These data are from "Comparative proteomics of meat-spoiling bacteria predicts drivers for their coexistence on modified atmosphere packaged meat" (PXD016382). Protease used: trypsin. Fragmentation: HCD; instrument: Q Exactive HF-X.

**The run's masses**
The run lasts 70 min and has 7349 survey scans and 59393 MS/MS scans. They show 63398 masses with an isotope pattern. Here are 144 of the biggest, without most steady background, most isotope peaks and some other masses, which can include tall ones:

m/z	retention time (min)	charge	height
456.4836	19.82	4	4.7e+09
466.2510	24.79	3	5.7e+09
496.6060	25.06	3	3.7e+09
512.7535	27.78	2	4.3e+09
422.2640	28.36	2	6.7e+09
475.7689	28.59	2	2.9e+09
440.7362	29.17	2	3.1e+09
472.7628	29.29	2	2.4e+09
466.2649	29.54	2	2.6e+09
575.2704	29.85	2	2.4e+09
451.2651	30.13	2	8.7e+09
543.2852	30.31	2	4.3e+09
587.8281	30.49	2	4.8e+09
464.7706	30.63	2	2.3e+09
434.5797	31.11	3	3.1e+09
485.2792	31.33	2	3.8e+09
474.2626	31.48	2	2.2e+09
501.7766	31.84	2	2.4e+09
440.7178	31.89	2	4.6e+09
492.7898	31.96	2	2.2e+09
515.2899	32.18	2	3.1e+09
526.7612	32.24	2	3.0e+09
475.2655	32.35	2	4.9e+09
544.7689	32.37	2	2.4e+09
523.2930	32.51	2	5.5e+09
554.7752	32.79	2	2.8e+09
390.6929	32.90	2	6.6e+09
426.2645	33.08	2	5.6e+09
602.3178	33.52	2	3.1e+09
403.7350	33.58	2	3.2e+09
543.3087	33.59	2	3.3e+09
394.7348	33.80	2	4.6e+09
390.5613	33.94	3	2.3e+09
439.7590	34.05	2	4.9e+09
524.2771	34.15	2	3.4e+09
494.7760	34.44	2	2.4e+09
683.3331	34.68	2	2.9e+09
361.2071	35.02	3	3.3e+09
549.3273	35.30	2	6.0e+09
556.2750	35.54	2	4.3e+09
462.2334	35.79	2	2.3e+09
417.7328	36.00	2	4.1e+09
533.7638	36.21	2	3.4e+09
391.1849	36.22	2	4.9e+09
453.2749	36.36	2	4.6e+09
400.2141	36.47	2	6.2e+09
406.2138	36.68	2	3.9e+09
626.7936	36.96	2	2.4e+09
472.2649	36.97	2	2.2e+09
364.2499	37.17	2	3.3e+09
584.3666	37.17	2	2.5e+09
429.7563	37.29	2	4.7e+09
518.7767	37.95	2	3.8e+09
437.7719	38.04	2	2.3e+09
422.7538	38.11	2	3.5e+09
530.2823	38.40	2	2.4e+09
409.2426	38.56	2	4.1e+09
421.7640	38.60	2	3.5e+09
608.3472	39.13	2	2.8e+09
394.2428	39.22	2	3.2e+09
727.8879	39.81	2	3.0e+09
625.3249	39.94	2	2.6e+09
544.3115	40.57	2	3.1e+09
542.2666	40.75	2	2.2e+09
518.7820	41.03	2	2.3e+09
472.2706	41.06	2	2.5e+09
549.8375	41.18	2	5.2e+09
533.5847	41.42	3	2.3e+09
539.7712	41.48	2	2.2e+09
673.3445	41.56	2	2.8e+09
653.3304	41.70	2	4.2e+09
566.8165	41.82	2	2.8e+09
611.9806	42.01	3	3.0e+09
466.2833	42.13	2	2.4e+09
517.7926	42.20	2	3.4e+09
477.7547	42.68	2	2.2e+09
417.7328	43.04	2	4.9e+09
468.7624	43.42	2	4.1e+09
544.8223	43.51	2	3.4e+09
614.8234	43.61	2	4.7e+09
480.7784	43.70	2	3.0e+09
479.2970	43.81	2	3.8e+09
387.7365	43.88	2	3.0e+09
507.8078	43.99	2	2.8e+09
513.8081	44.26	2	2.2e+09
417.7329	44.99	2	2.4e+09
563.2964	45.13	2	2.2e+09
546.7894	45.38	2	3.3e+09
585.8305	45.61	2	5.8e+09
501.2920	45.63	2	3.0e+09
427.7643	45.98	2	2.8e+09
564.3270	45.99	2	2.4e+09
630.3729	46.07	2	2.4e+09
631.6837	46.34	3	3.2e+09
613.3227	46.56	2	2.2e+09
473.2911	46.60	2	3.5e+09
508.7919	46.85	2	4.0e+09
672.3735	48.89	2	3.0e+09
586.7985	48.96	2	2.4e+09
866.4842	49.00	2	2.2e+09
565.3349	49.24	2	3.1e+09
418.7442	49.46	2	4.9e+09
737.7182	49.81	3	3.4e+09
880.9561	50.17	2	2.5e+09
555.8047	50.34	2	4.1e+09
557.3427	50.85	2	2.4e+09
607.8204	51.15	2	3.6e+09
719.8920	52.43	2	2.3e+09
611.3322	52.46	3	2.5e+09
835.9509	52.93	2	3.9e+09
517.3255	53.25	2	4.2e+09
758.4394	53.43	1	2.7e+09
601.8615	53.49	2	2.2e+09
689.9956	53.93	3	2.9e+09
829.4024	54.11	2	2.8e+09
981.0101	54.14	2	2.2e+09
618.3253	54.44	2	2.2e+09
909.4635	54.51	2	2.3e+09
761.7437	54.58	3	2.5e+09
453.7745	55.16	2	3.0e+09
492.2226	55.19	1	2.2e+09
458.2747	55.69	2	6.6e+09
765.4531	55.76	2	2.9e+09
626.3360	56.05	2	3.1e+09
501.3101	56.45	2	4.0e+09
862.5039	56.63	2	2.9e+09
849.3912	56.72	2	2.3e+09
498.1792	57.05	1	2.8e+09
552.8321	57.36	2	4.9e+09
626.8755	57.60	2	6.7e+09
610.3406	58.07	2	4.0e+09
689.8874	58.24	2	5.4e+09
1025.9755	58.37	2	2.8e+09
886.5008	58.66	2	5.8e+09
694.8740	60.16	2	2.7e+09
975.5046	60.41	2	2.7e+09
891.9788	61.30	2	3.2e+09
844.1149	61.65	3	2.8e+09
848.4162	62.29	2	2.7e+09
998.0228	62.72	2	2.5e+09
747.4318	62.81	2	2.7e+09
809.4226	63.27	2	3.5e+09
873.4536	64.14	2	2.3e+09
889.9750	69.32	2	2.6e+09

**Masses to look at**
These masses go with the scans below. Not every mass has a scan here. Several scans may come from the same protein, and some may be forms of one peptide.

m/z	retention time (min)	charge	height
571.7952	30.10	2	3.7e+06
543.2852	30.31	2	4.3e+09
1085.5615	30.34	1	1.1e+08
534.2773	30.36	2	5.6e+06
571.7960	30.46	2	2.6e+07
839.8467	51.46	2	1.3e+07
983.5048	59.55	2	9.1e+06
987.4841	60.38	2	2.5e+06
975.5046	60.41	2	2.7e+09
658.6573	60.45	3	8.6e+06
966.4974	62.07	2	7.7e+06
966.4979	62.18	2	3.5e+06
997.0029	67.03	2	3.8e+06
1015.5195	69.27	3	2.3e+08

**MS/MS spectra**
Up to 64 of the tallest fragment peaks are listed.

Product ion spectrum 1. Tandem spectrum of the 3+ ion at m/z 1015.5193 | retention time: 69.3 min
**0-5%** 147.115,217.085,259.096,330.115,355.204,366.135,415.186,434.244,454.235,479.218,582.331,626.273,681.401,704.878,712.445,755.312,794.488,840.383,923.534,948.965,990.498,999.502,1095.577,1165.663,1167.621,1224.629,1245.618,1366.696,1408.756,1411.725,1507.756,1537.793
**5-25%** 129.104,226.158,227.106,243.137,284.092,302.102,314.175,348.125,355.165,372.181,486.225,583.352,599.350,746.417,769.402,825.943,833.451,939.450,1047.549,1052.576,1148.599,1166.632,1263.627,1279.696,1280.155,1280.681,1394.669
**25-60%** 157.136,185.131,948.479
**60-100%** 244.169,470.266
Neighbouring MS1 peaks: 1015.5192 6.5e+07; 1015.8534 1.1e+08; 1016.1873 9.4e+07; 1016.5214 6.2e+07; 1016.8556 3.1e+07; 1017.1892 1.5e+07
Assignments: 147.12 y1, 244.17 y2, 470.27 y4, 583.35 y5, 746.42 y6, 833.45 y7, 948.48 y8, 1047.55 y9, 1148.60 y10, 1263.63 y11, 1394.67 y12, 1507.76 y13, 1280.16 y22²⁺, 185.13 b2, 314.18 b3, 486.23 b5, 840.38 b8, 939.45 b9, 1279.70 b12, 1408.76 b13, 704.88 b13²⁺, 1537.79 b14, 769.40 b14²⁺, 825.94 b15²⁺, 999.50 b18²⁺, 129.10 y1-H2O, 226.16 y2-H2O, 355.20 y3-H2O, 1245.62 y11-H2O, 990.50 b18-H2O²⁺, 157.14 a2, 217.09 internal DT, 227.11 internal PE, 243.14 internal LE, 259.10 internal EE, 284.09 internal EGD-H2O, 302.10 internal EGD, 330.12 internal MDT-H2O, 348.13 internal MDT, 355.17 internal PEQ, 366.14 internal DSY, 372.18 internal IEE, 415.19 internal LEGD, 454.24 internal PEQV, 479.22 internal DSYI, 582.33 internal PEQVK, 681.40 internal PEQVKV
Likeliest peptide: ALEGDPEQVKVIEELMDTVDSYIPEPK
P(correct): 99%
Not ruled out: none in contention
Source protein: Elongation factor Tu (tuf, A0A9Q3XTX4)

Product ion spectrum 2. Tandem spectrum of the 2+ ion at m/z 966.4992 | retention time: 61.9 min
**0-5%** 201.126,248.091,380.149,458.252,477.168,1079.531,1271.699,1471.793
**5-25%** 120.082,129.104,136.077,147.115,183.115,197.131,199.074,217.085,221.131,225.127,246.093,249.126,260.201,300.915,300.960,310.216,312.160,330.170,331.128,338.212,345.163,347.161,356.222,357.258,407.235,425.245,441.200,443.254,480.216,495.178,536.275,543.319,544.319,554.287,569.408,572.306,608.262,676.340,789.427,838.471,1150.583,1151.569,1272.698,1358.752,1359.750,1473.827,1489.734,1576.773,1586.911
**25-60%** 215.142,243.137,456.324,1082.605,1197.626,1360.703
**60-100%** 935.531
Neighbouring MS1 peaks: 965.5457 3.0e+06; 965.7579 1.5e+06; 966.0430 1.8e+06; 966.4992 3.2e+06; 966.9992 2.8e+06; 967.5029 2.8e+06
Assignments: 147.12 y1, 260.20 y2, 456.32 y4, 569.41 y5, 838.47 y8, 935.53 y9, 1082.61 y10, 1197.63 y11, 1360.70 y12, 1489.73 y13, 1576.77 y14, 243.14 b2, 356.22 b3, 443.25 b4, 572.31 b5, 129.10 y1-H2O, 225.13 b2-H2O, 338.21 b3-H2O, 425.25 b4-H2O, 554.29 b5-H2O, 215.14 a2, 183.12 internal LS-H2O, 197.13 internal PV, 199.07 internal SE-H2O, 201.13 internal LS, 217.09 internal SE, 310.22 internal IPV, 312.16 internal LSE-H2O, 330.17 internal LSE, 380.15 internal SEY, 480.22 internal PGD(-18.01)DI, 495.18 internal SEYD, 120.08 Imm-F, 136.08 Imm-Y
Likeliest peptide: ELLSEYDFPGD(-18.01)DIPVLK
P(correct): 45%
Not ruled out: ELLSEYDFPGDD(-18.01)IPVLK (confidence 45%)
Source protein: Elongation factor Tu (tuf, A0A9Q3XTX4)

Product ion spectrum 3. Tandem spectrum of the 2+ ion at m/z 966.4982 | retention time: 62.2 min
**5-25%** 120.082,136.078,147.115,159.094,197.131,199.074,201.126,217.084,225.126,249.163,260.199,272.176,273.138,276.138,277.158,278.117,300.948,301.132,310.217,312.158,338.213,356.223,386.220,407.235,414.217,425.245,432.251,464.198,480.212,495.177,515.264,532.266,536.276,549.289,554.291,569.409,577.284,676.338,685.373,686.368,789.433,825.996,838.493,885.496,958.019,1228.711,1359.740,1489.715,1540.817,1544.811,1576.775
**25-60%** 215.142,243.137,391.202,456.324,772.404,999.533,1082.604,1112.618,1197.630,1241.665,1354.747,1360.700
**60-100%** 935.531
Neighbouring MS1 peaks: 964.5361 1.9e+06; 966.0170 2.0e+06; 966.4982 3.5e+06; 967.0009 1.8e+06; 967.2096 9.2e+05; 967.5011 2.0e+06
Assignments: 147.12 y1, 260.20 y2, 456.32 y4, 569.41 y5, 935.53 y9, 1082.60 y10, 1197.63 y11, 1360.70 y12, 1576.78 y14, 243.14 b2, 356.22 b3, 225.13 b2-H2O, 338.21 b3-H2O, 425.25 b4-H2O, 554.29 b5-H2O, 215.14 a2, 197.13 internal PV, 199.07 internal SE-H2O, 201.13 internal LS, 217.08 internal SE, 310.22 internal IPV, 480.21 internal PGD(-18.01)DI, 495.18 internal SEYD, 120.08 Imm-F, 136.08 Imm-Y
Likeliest peptide: ELLSEYDFPGD(-18.01)DIPVLK
P(correct): 45%
Not ruled out: ELLSEYDFPGDD(-18.01)IPVLK (confidence 45%)
Source protein: Elongation factor Tu (tuf, A0A9Q3XTX4)

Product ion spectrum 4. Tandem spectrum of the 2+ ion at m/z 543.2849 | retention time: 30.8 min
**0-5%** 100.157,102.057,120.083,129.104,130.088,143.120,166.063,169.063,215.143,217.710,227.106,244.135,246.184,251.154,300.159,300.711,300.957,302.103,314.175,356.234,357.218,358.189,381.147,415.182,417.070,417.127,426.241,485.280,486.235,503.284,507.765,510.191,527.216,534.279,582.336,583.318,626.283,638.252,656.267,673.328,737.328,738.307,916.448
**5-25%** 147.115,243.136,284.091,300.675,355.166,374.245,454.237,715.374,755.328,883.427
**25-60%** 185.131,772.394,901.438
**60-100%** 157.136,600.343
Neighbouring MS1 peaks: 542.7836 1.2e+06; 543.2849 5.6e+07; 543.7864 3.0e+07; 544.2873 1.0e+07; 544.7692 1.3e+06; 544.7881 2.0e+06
Compared with scan 1, this peptide measures about 1958.98 Da lighter. Recurring here: that scan's b2, b3 and y1.
Assignments: 147.12 y1, 246.18 y2, 374.25 y3, 503.28 y4, 600.34 y5, 300.68 y5²⁺, 715.37 y6, 358.19 y6²⁺, 772.39 y7, 901.44 y8, 507.77 y9²⁺, 185.13 b2, 314.18 b3, 129.10 y1-H2O, 130.09 y1-NH3, 356.23 y3-H2O, 357.22 y3-NH3, 485.28 y4-H2O, 582.34 y5-H2O, 583.32 y5-NH3, 883.43 y8-H2O, 157.14 a2, 534.28 p-H2O²⁺, 215.14 internal LE-CO, 227.11 internal PE, 243.14 internal LE, 284.09 internal EGD-H2O, 300.16 internal LEG, 302.10 internal EGD, 355.17 internal PEQ, 454.24 internal PEQV, 102.06 Imm-E
Likeliest peptide: ALEGDPEQVK
P(correct): 99%
Not ruled out: none in contention
Source protein: Elongation factor Tu (tuf, A0A9Q3XTX4)

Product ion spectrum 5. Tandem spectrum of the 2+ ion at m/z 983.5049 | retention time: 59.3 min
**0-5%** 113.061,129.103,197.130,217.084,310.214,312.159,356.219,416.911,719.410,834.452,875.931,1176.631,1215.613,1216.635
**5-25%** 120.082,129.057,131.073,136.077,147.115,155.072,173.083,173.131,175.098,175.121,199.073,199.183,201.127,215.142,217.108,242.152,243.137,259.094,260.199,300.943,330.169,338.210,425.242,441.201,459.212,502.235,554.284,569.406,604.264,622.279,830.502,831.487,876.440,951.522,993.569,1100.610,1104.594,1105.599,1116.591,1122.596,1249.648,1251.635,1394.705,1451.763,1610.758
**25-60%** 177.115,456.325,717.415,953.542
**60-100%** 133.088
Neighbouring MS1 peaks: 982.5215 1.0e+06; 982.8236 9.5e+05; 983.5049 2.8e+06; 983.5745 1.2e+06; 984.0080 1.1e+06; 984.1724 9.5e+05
Assignments: no assignments
Likeliest peptide: not identified

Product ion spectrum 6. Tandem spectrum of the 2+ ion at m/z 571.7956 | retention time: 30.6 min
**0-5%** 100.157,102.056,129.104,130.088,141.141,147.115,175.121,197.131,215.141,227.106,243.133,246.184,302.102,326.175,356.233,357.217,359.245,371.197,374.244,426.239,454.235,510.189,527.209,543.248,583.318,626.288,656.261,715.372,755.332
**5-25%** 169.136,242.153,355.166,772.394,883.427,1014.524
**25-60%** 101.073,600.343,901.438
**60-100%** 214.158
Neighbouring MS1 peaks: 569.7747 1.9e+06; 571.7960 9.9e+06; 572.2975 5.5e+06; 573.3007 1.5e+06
Relative to scan 4, the neutral mass is about 57.02 Da heavier. The peaks in common include scan 4's y1, y2, y3, y5, y6, y7 and y8. Moved by the same mass: that scan's b2 to 242.15, b3 to 371.20.
Assignments: 147.12 y1, 246.18 y2, 374.24 y3, 600.34 y5, 715.37 y6, 772.39 y7, 901.44 y8, 1014.52 y9, 242.15 b2, 371.20 b3, 543.25 b5, 129.10 y1-H2O, 130.09 y1-NH3, 356.23 y3-H2O, 357.22 y3-NH3, 583.32 y5-NH3, 883.43 y8-H2O, 101.07 a1, 214.16 a2, 227.11 internal PE, 302.10 internal EGD, 355.17 internal PEQ, 454.24 internal PEQV, 102.06 Imm-E
Likeliest peptide: (+57.02)-ALEGDPEQVK
P(correct): 85%
Not ruled out: none in contention
Source protein: Elongation factor Tu (tuf, A0A9Q3XTX4)

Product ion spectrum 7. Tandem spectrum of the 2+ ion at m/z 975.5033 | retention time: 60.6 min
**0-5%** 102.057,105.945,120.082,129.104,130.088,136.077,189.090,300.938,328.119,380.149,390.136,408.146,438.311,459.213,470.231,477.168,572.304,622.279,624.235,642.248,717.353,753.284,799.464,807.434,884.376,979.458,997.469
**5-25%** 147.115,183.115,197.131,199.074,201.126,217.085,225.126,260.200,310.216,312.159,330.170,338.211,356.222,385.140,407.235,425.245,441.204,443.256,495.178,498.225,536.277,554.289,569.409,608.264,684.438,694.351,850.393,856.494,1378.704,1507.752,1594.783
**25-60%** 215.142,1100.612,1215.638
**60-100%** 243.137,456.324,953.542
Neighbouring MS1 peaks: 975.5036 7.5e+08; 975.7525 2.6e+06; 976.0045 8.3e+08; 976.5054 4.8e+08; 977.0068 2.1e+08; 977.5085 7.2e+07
Assignments: 147.12 y1, 260.20 y2, 456.32 y4, 569.41 y5, 684.44 y6, 799.46 y7, 856.49 y8, 953.54 y9, 1100.61 y10, 1215.64 y11, 1378.70 y12, 1507.75 y13, 1594.78 y14, 243.14 b2, 356.22 b3, 443.26 b4, 572.30 b5, 850.39 b7, 997.47 b8, 129.10 y1-H2O, 130.09 y1-NH3, 438.31 y4-H2O, 225.13 b2-H2O, 338.21 b3-H2O, 425.25 b4-H2O, 554.29 b5-H2O, 717.35 b6-H2O, 979.46 b8-H2O, 102.06 a1, 215.14 a2, 183.12 internal LS-H2O, 189.09 internal SE-CO, 197.13 internal PV, 199.07 internal SE-H2O, 201.13 internal LS, 217.09 internal SE, 310.22 internal IPV, 312.16 internal LSE-H2O, 330.17 internal LSE, 380.15 internal SEY, 385.14 internal PGDD, 390.14 internal EYD-H2O, 408.15 internal EYD, 441.20 internal DDIP, 495.18 internal SEYD, 498.23 internal PGDDI, 120.08 Imm-F, 136.08 Imm-Y
Likeliest peptide: ELLSEYDFPGDDIPVLK
P(correct): 99%
Not ruled out: none in contention
Source protein: Elongation factor Tu (tuf, A0A9Q3XTX4)

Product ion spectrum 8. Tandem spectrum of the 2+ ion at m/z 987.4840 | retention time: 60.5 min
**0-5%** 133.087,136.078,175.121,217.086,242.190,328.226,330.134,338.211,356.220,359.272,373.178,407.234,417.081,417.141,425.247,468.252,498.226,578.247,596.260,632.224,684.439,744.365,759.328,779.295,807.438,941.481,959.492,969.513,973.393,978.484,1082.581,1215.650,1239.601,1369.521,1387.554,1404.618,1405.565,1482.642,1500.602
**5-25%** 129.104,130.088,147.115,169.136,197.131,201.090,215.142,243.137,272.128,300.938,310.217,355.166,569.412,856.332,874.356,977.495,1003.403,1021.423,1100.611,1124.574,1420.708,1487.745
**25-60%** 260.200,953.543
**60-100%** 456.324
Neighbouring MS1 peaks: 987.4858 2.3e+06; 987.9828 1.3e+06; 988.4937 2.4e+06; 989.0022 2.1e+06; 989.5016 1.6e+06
Relative to scan 7, the neutral mass is about 23.96 Da heavier. The peaks in common include scan 7's y1, y2, y4, y5, y6, y9, y10 and y11. Shifted by that mass: scan 7's b5 to 596.26, b7 to 874.36, b8 to 1021.42.
Assignments: 147.12 y1, 260.20 y2, 359.27 y3, 456.32 y4, 569.41 y5, 684.44 y6, 953.54 y9, 1100.61 y10, 1215.65 y11, 243.14 b2, 356.22 b3, 596.26 b5, 759.33 b6, 874.36 b7, 1021.42 b8, 1405.57 b12, 129.10 y1-H2O, 130.09 y1-NH3, 242.19 y2-H2O, 338.21 b3-H2O, 425.25 b4-H2O, 578.25 b5-H2O, 856.33 b7-H2O, 1003.40 b8-H2O, 1387.55 b12-H2O, 215.14 a2, 328.23 a3, 978.48 p-H2O²⁺, 169.14 internal PV-CO, 197.13 internal PV, 310.22 internal IPV, 498.23 internal PGDDI, 136.08 Imm-Y
Likeliest peptide: ELLSEYDFPGDDIPVLK plus an aluminium ion in place of three protons (+23.958 Da), site not determined
P(correct): 90%
Not ruled out: none in contention
Source protein: Elongation factor Tu (tuf, A0A9Q3XTX4)

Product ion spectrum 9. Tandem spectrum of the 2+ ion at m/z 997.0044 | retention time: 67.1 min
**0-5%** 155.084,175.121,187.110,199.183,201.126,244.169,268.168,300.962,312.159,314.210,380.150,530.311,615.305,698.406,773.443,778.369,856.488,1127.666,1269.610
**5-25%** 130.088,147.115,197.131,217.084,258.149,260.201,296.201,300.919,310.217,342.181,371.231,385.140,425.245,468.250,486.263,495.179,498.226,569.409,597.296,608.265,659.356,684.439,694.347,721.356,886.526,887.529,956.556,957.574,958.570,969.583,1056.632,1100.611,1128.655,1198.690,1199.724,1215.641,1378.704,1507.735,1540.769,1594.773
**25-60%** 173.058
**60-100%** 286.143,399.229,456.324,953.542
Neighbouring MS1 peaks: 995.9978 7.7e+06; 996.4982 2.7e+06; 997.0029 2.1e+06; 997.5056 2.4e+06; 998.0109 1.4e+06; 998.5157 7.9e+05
Compared with scan 7, the neutral mass is about 43.00 Da heavier. Shared peaks include scan 7's y5, y6, y8, y9, y10, y11, y12 and y14. Moved by the same mass: scan 7's b2 to 286.14, b3 to 399.23, b4 to 486.26, b5 to 615.31.
Assignments: 147.12 y1, 260.20 y2, 456.32 y4, 569.41 y5, 684.44 y6, 856.49 y8, 953.54 y9, 1100.61 y10, 1215.64 y11, 1378.70 y12, 1594.77 y14, 173.06 b1, 286.14 b2, 399.23 b3, 486.26 b4, 615.31 b5, 778.37 b6, 130.09 y1-NH3, 468.25 b4-H2O, 597.30 b5-H2O, 258.15 a2, 371.23 a3, 155.08 internal PG, 197.13 internal PV, 201.13 internal LS, 217.08 internal SE, 296.20 internal LLS-H2O, 310.22 internal IPV, 314.21 internal LLS, 380.15 internal SEY, 385.14 internal PGDD, 425.25 internal DIPV, 495.18 internal SEYD, 498.23 internal PGDDI
Likeliest peptide: (+43.01)-ELLSEYDFPGDDIPVLK
P(correct): 90%
Not ruled out: none in contention
Source protein: Elongation factor Tu (tuf, A0A9Q3XTX4)

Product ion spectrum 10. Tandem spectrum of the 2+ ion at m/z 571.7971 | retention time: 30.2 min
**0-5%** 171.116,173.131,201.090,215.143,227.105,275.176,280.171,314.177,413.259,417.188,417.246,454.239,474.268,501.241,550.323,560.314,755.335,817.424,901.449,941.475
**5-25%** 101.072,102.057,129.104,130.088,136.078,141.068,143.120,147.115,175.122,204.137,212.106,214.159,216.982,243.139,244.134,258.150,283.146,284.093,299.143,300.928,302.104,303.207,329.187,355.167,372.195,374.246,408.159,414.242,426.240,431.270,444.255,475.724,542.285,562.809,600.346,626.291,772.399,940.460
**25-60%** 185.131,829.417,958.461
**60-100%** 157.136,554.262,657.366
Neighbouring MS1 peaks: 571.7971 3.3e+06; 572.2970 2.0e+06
Assignments: no assignments
Likeliest peptide: no confident match

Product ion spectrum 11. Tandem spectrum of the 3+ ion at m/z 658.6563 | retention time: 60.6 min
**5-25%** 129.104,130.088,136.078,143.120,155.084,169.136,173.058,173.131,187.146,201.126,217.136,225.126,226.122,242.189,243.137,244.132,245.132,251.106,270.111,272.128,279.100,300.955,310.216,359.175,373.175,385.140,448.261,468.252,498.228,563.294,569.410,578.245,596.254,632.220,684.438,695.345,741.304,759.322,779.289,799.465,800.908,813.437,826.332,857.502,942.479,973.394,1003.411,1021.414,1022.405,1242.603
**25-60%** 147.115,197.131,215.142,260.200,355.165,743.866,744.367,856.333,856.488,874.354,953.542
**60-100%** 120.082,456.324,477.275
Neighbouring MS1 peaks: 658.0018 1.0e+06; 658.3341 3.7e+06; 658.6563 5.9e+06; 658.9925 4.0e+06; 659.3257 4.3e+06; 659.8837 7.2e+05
The same neutral mass as scan 8, at another charge and at about the same time. Recurring here: scan 8's b7, b8, y1, y2, y4, y5, y6 and y9.
Assignments: 147.12 y1, 260.20 y2, 456.32 y4, 569.41 y5, 684.44 y6, 799.47 y7, 856.49 y8, 953.54 y9, 477.28 y9²⁺, 243.14 b2, 596.25 b5, 759.32 b6, 874.35 b7, 1021.41 b8, 129.10 y1-H2O, 130.09 y1-NH3, 242.19 y2-H2O, 225.13 b2-H2O, 578.25 b5-H2O, 856.33 b7-H2O, 1003.41 b8-H2O, 215.14 a2, 155.08 internal PG, 169.14 internal PV-CO, 173.06 internal GD, 173.13 internal LS-CO, 197.13 internal PV, 201.13 internal LS, 217.14 internal FP-CO, 245.13 internal FP, 251.11 internal YD-CO, 270.11 internal PGD, 279.10 internal YD, 310.22 internal IPV, 385.14 internal PGDD, 498.23 internal PGDDI, 120.08 Imm-F, 136.08 Imm-Y
Likeliest peptide: ELLSEYDFPGDDIPVLK + an aluminium ion in place of three protons (+23.958 Da) (site open)
P(correct): 90%
Not ruled out: none in contention
Source protein: Elongation factor Tu (tuf, A0A9Q3XTX4)

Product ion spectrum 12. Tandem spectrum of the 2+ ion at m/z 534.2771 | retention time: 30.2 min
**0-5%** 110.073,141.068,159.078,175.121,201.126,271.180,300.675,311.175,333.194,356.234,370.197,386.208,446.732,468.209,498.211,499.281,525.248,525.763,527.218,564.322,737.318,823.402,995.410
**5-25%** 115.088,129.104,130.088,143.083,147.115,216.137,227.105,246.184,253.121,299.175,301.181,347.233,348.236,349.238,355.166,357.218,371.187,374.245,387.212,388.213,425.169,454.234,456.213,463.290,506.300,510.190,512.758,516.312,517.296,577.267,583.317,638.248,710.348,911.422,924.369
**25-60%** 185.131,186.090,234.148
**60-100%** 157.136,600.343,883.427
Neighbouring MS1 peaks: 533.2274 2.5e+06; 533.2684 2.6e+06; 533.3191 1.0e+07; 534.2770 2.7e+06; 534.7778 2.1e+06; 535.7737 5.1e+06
Compared with scan 4, this peptide measures about 18.02 Da lighter. Recurring here: that scan's b2, y1, y2, y3, y5 and y5²⁺. Shifted by that mass: scan 4's y8 to 883.43.
Assignments: 147.12 y1, 246.18 y2, 374.25 y3, 600.34 y5, 300.68 y5²⁺, 883.43 y8, 185.13 b2, 129.10 y1-H2O, 130.09 y1-NH3, 356.23 y3-H2O, 357.22 y3-NH3, 583.32 y5-NH3, 157.14 a2, 525.76 p-NH3²⁺, 227.11 internal PE, 355.17 internal PEQ, 454.23 internal PEQV
Likeliest peptide: ALEGD(-18.01)PEQVK
P(correct): 60%
Not ruled out: ALE(-18.01)GDPEQVK (confidence 30%)
Source protein: Elongation factor Tu (tuf, A0A9Q3XTX4)

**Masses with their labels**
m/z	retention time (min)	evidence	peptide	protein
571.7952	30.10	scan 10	not assigned	-
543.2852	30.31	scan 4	ALEGDPEQVK	tuf
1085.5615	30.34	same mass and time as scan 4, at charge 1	ALEGDPEQVK	tuf
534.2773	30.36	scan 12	ALEGD(-18.01)PEQVK (site uncertain)	tuf
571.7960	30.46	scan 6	(+57.02)-ALEGDPEQVK	tuf
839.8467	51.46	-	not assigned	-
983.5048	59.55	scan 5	not assigned	-
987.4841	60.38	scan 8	ELLSEYDFPGDDIPVLK with an aluminium ion in place of three protons (+23.958 Da) (unlocalised)	tuf
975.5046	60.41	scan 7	ELLSEYDFPGDDIPVLK	tuf
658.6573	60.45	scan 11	ELLSEYDFPGDDIPVLK plus an aluminium ion in place of three protons (+23.958 Da), site not determined	tuf
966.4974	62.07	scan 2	ELLSEYDFPGD(-18.01)DIPVLK (site uncertain)	tuf
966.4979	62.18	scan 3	ELLSEYDFPGD(-18.01)DIPVLK (site uncertain)	tuf
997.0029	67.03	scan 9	(+43.01)-ELLSEYDFPGDDIPVLK	tuf
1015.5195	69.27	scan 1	ALEGDPEQVKVIEELMDTVDSYIPEPK	tuf

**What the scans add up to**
- Scans 1, 2, 3, 4, 6, 7, 8, 9, 11 and 12: 3 peptides of Elongation factor Tu (tuf, A0A9Q3XTX4). These scans cover residues 156-172 and 178-204 of its 395 residues.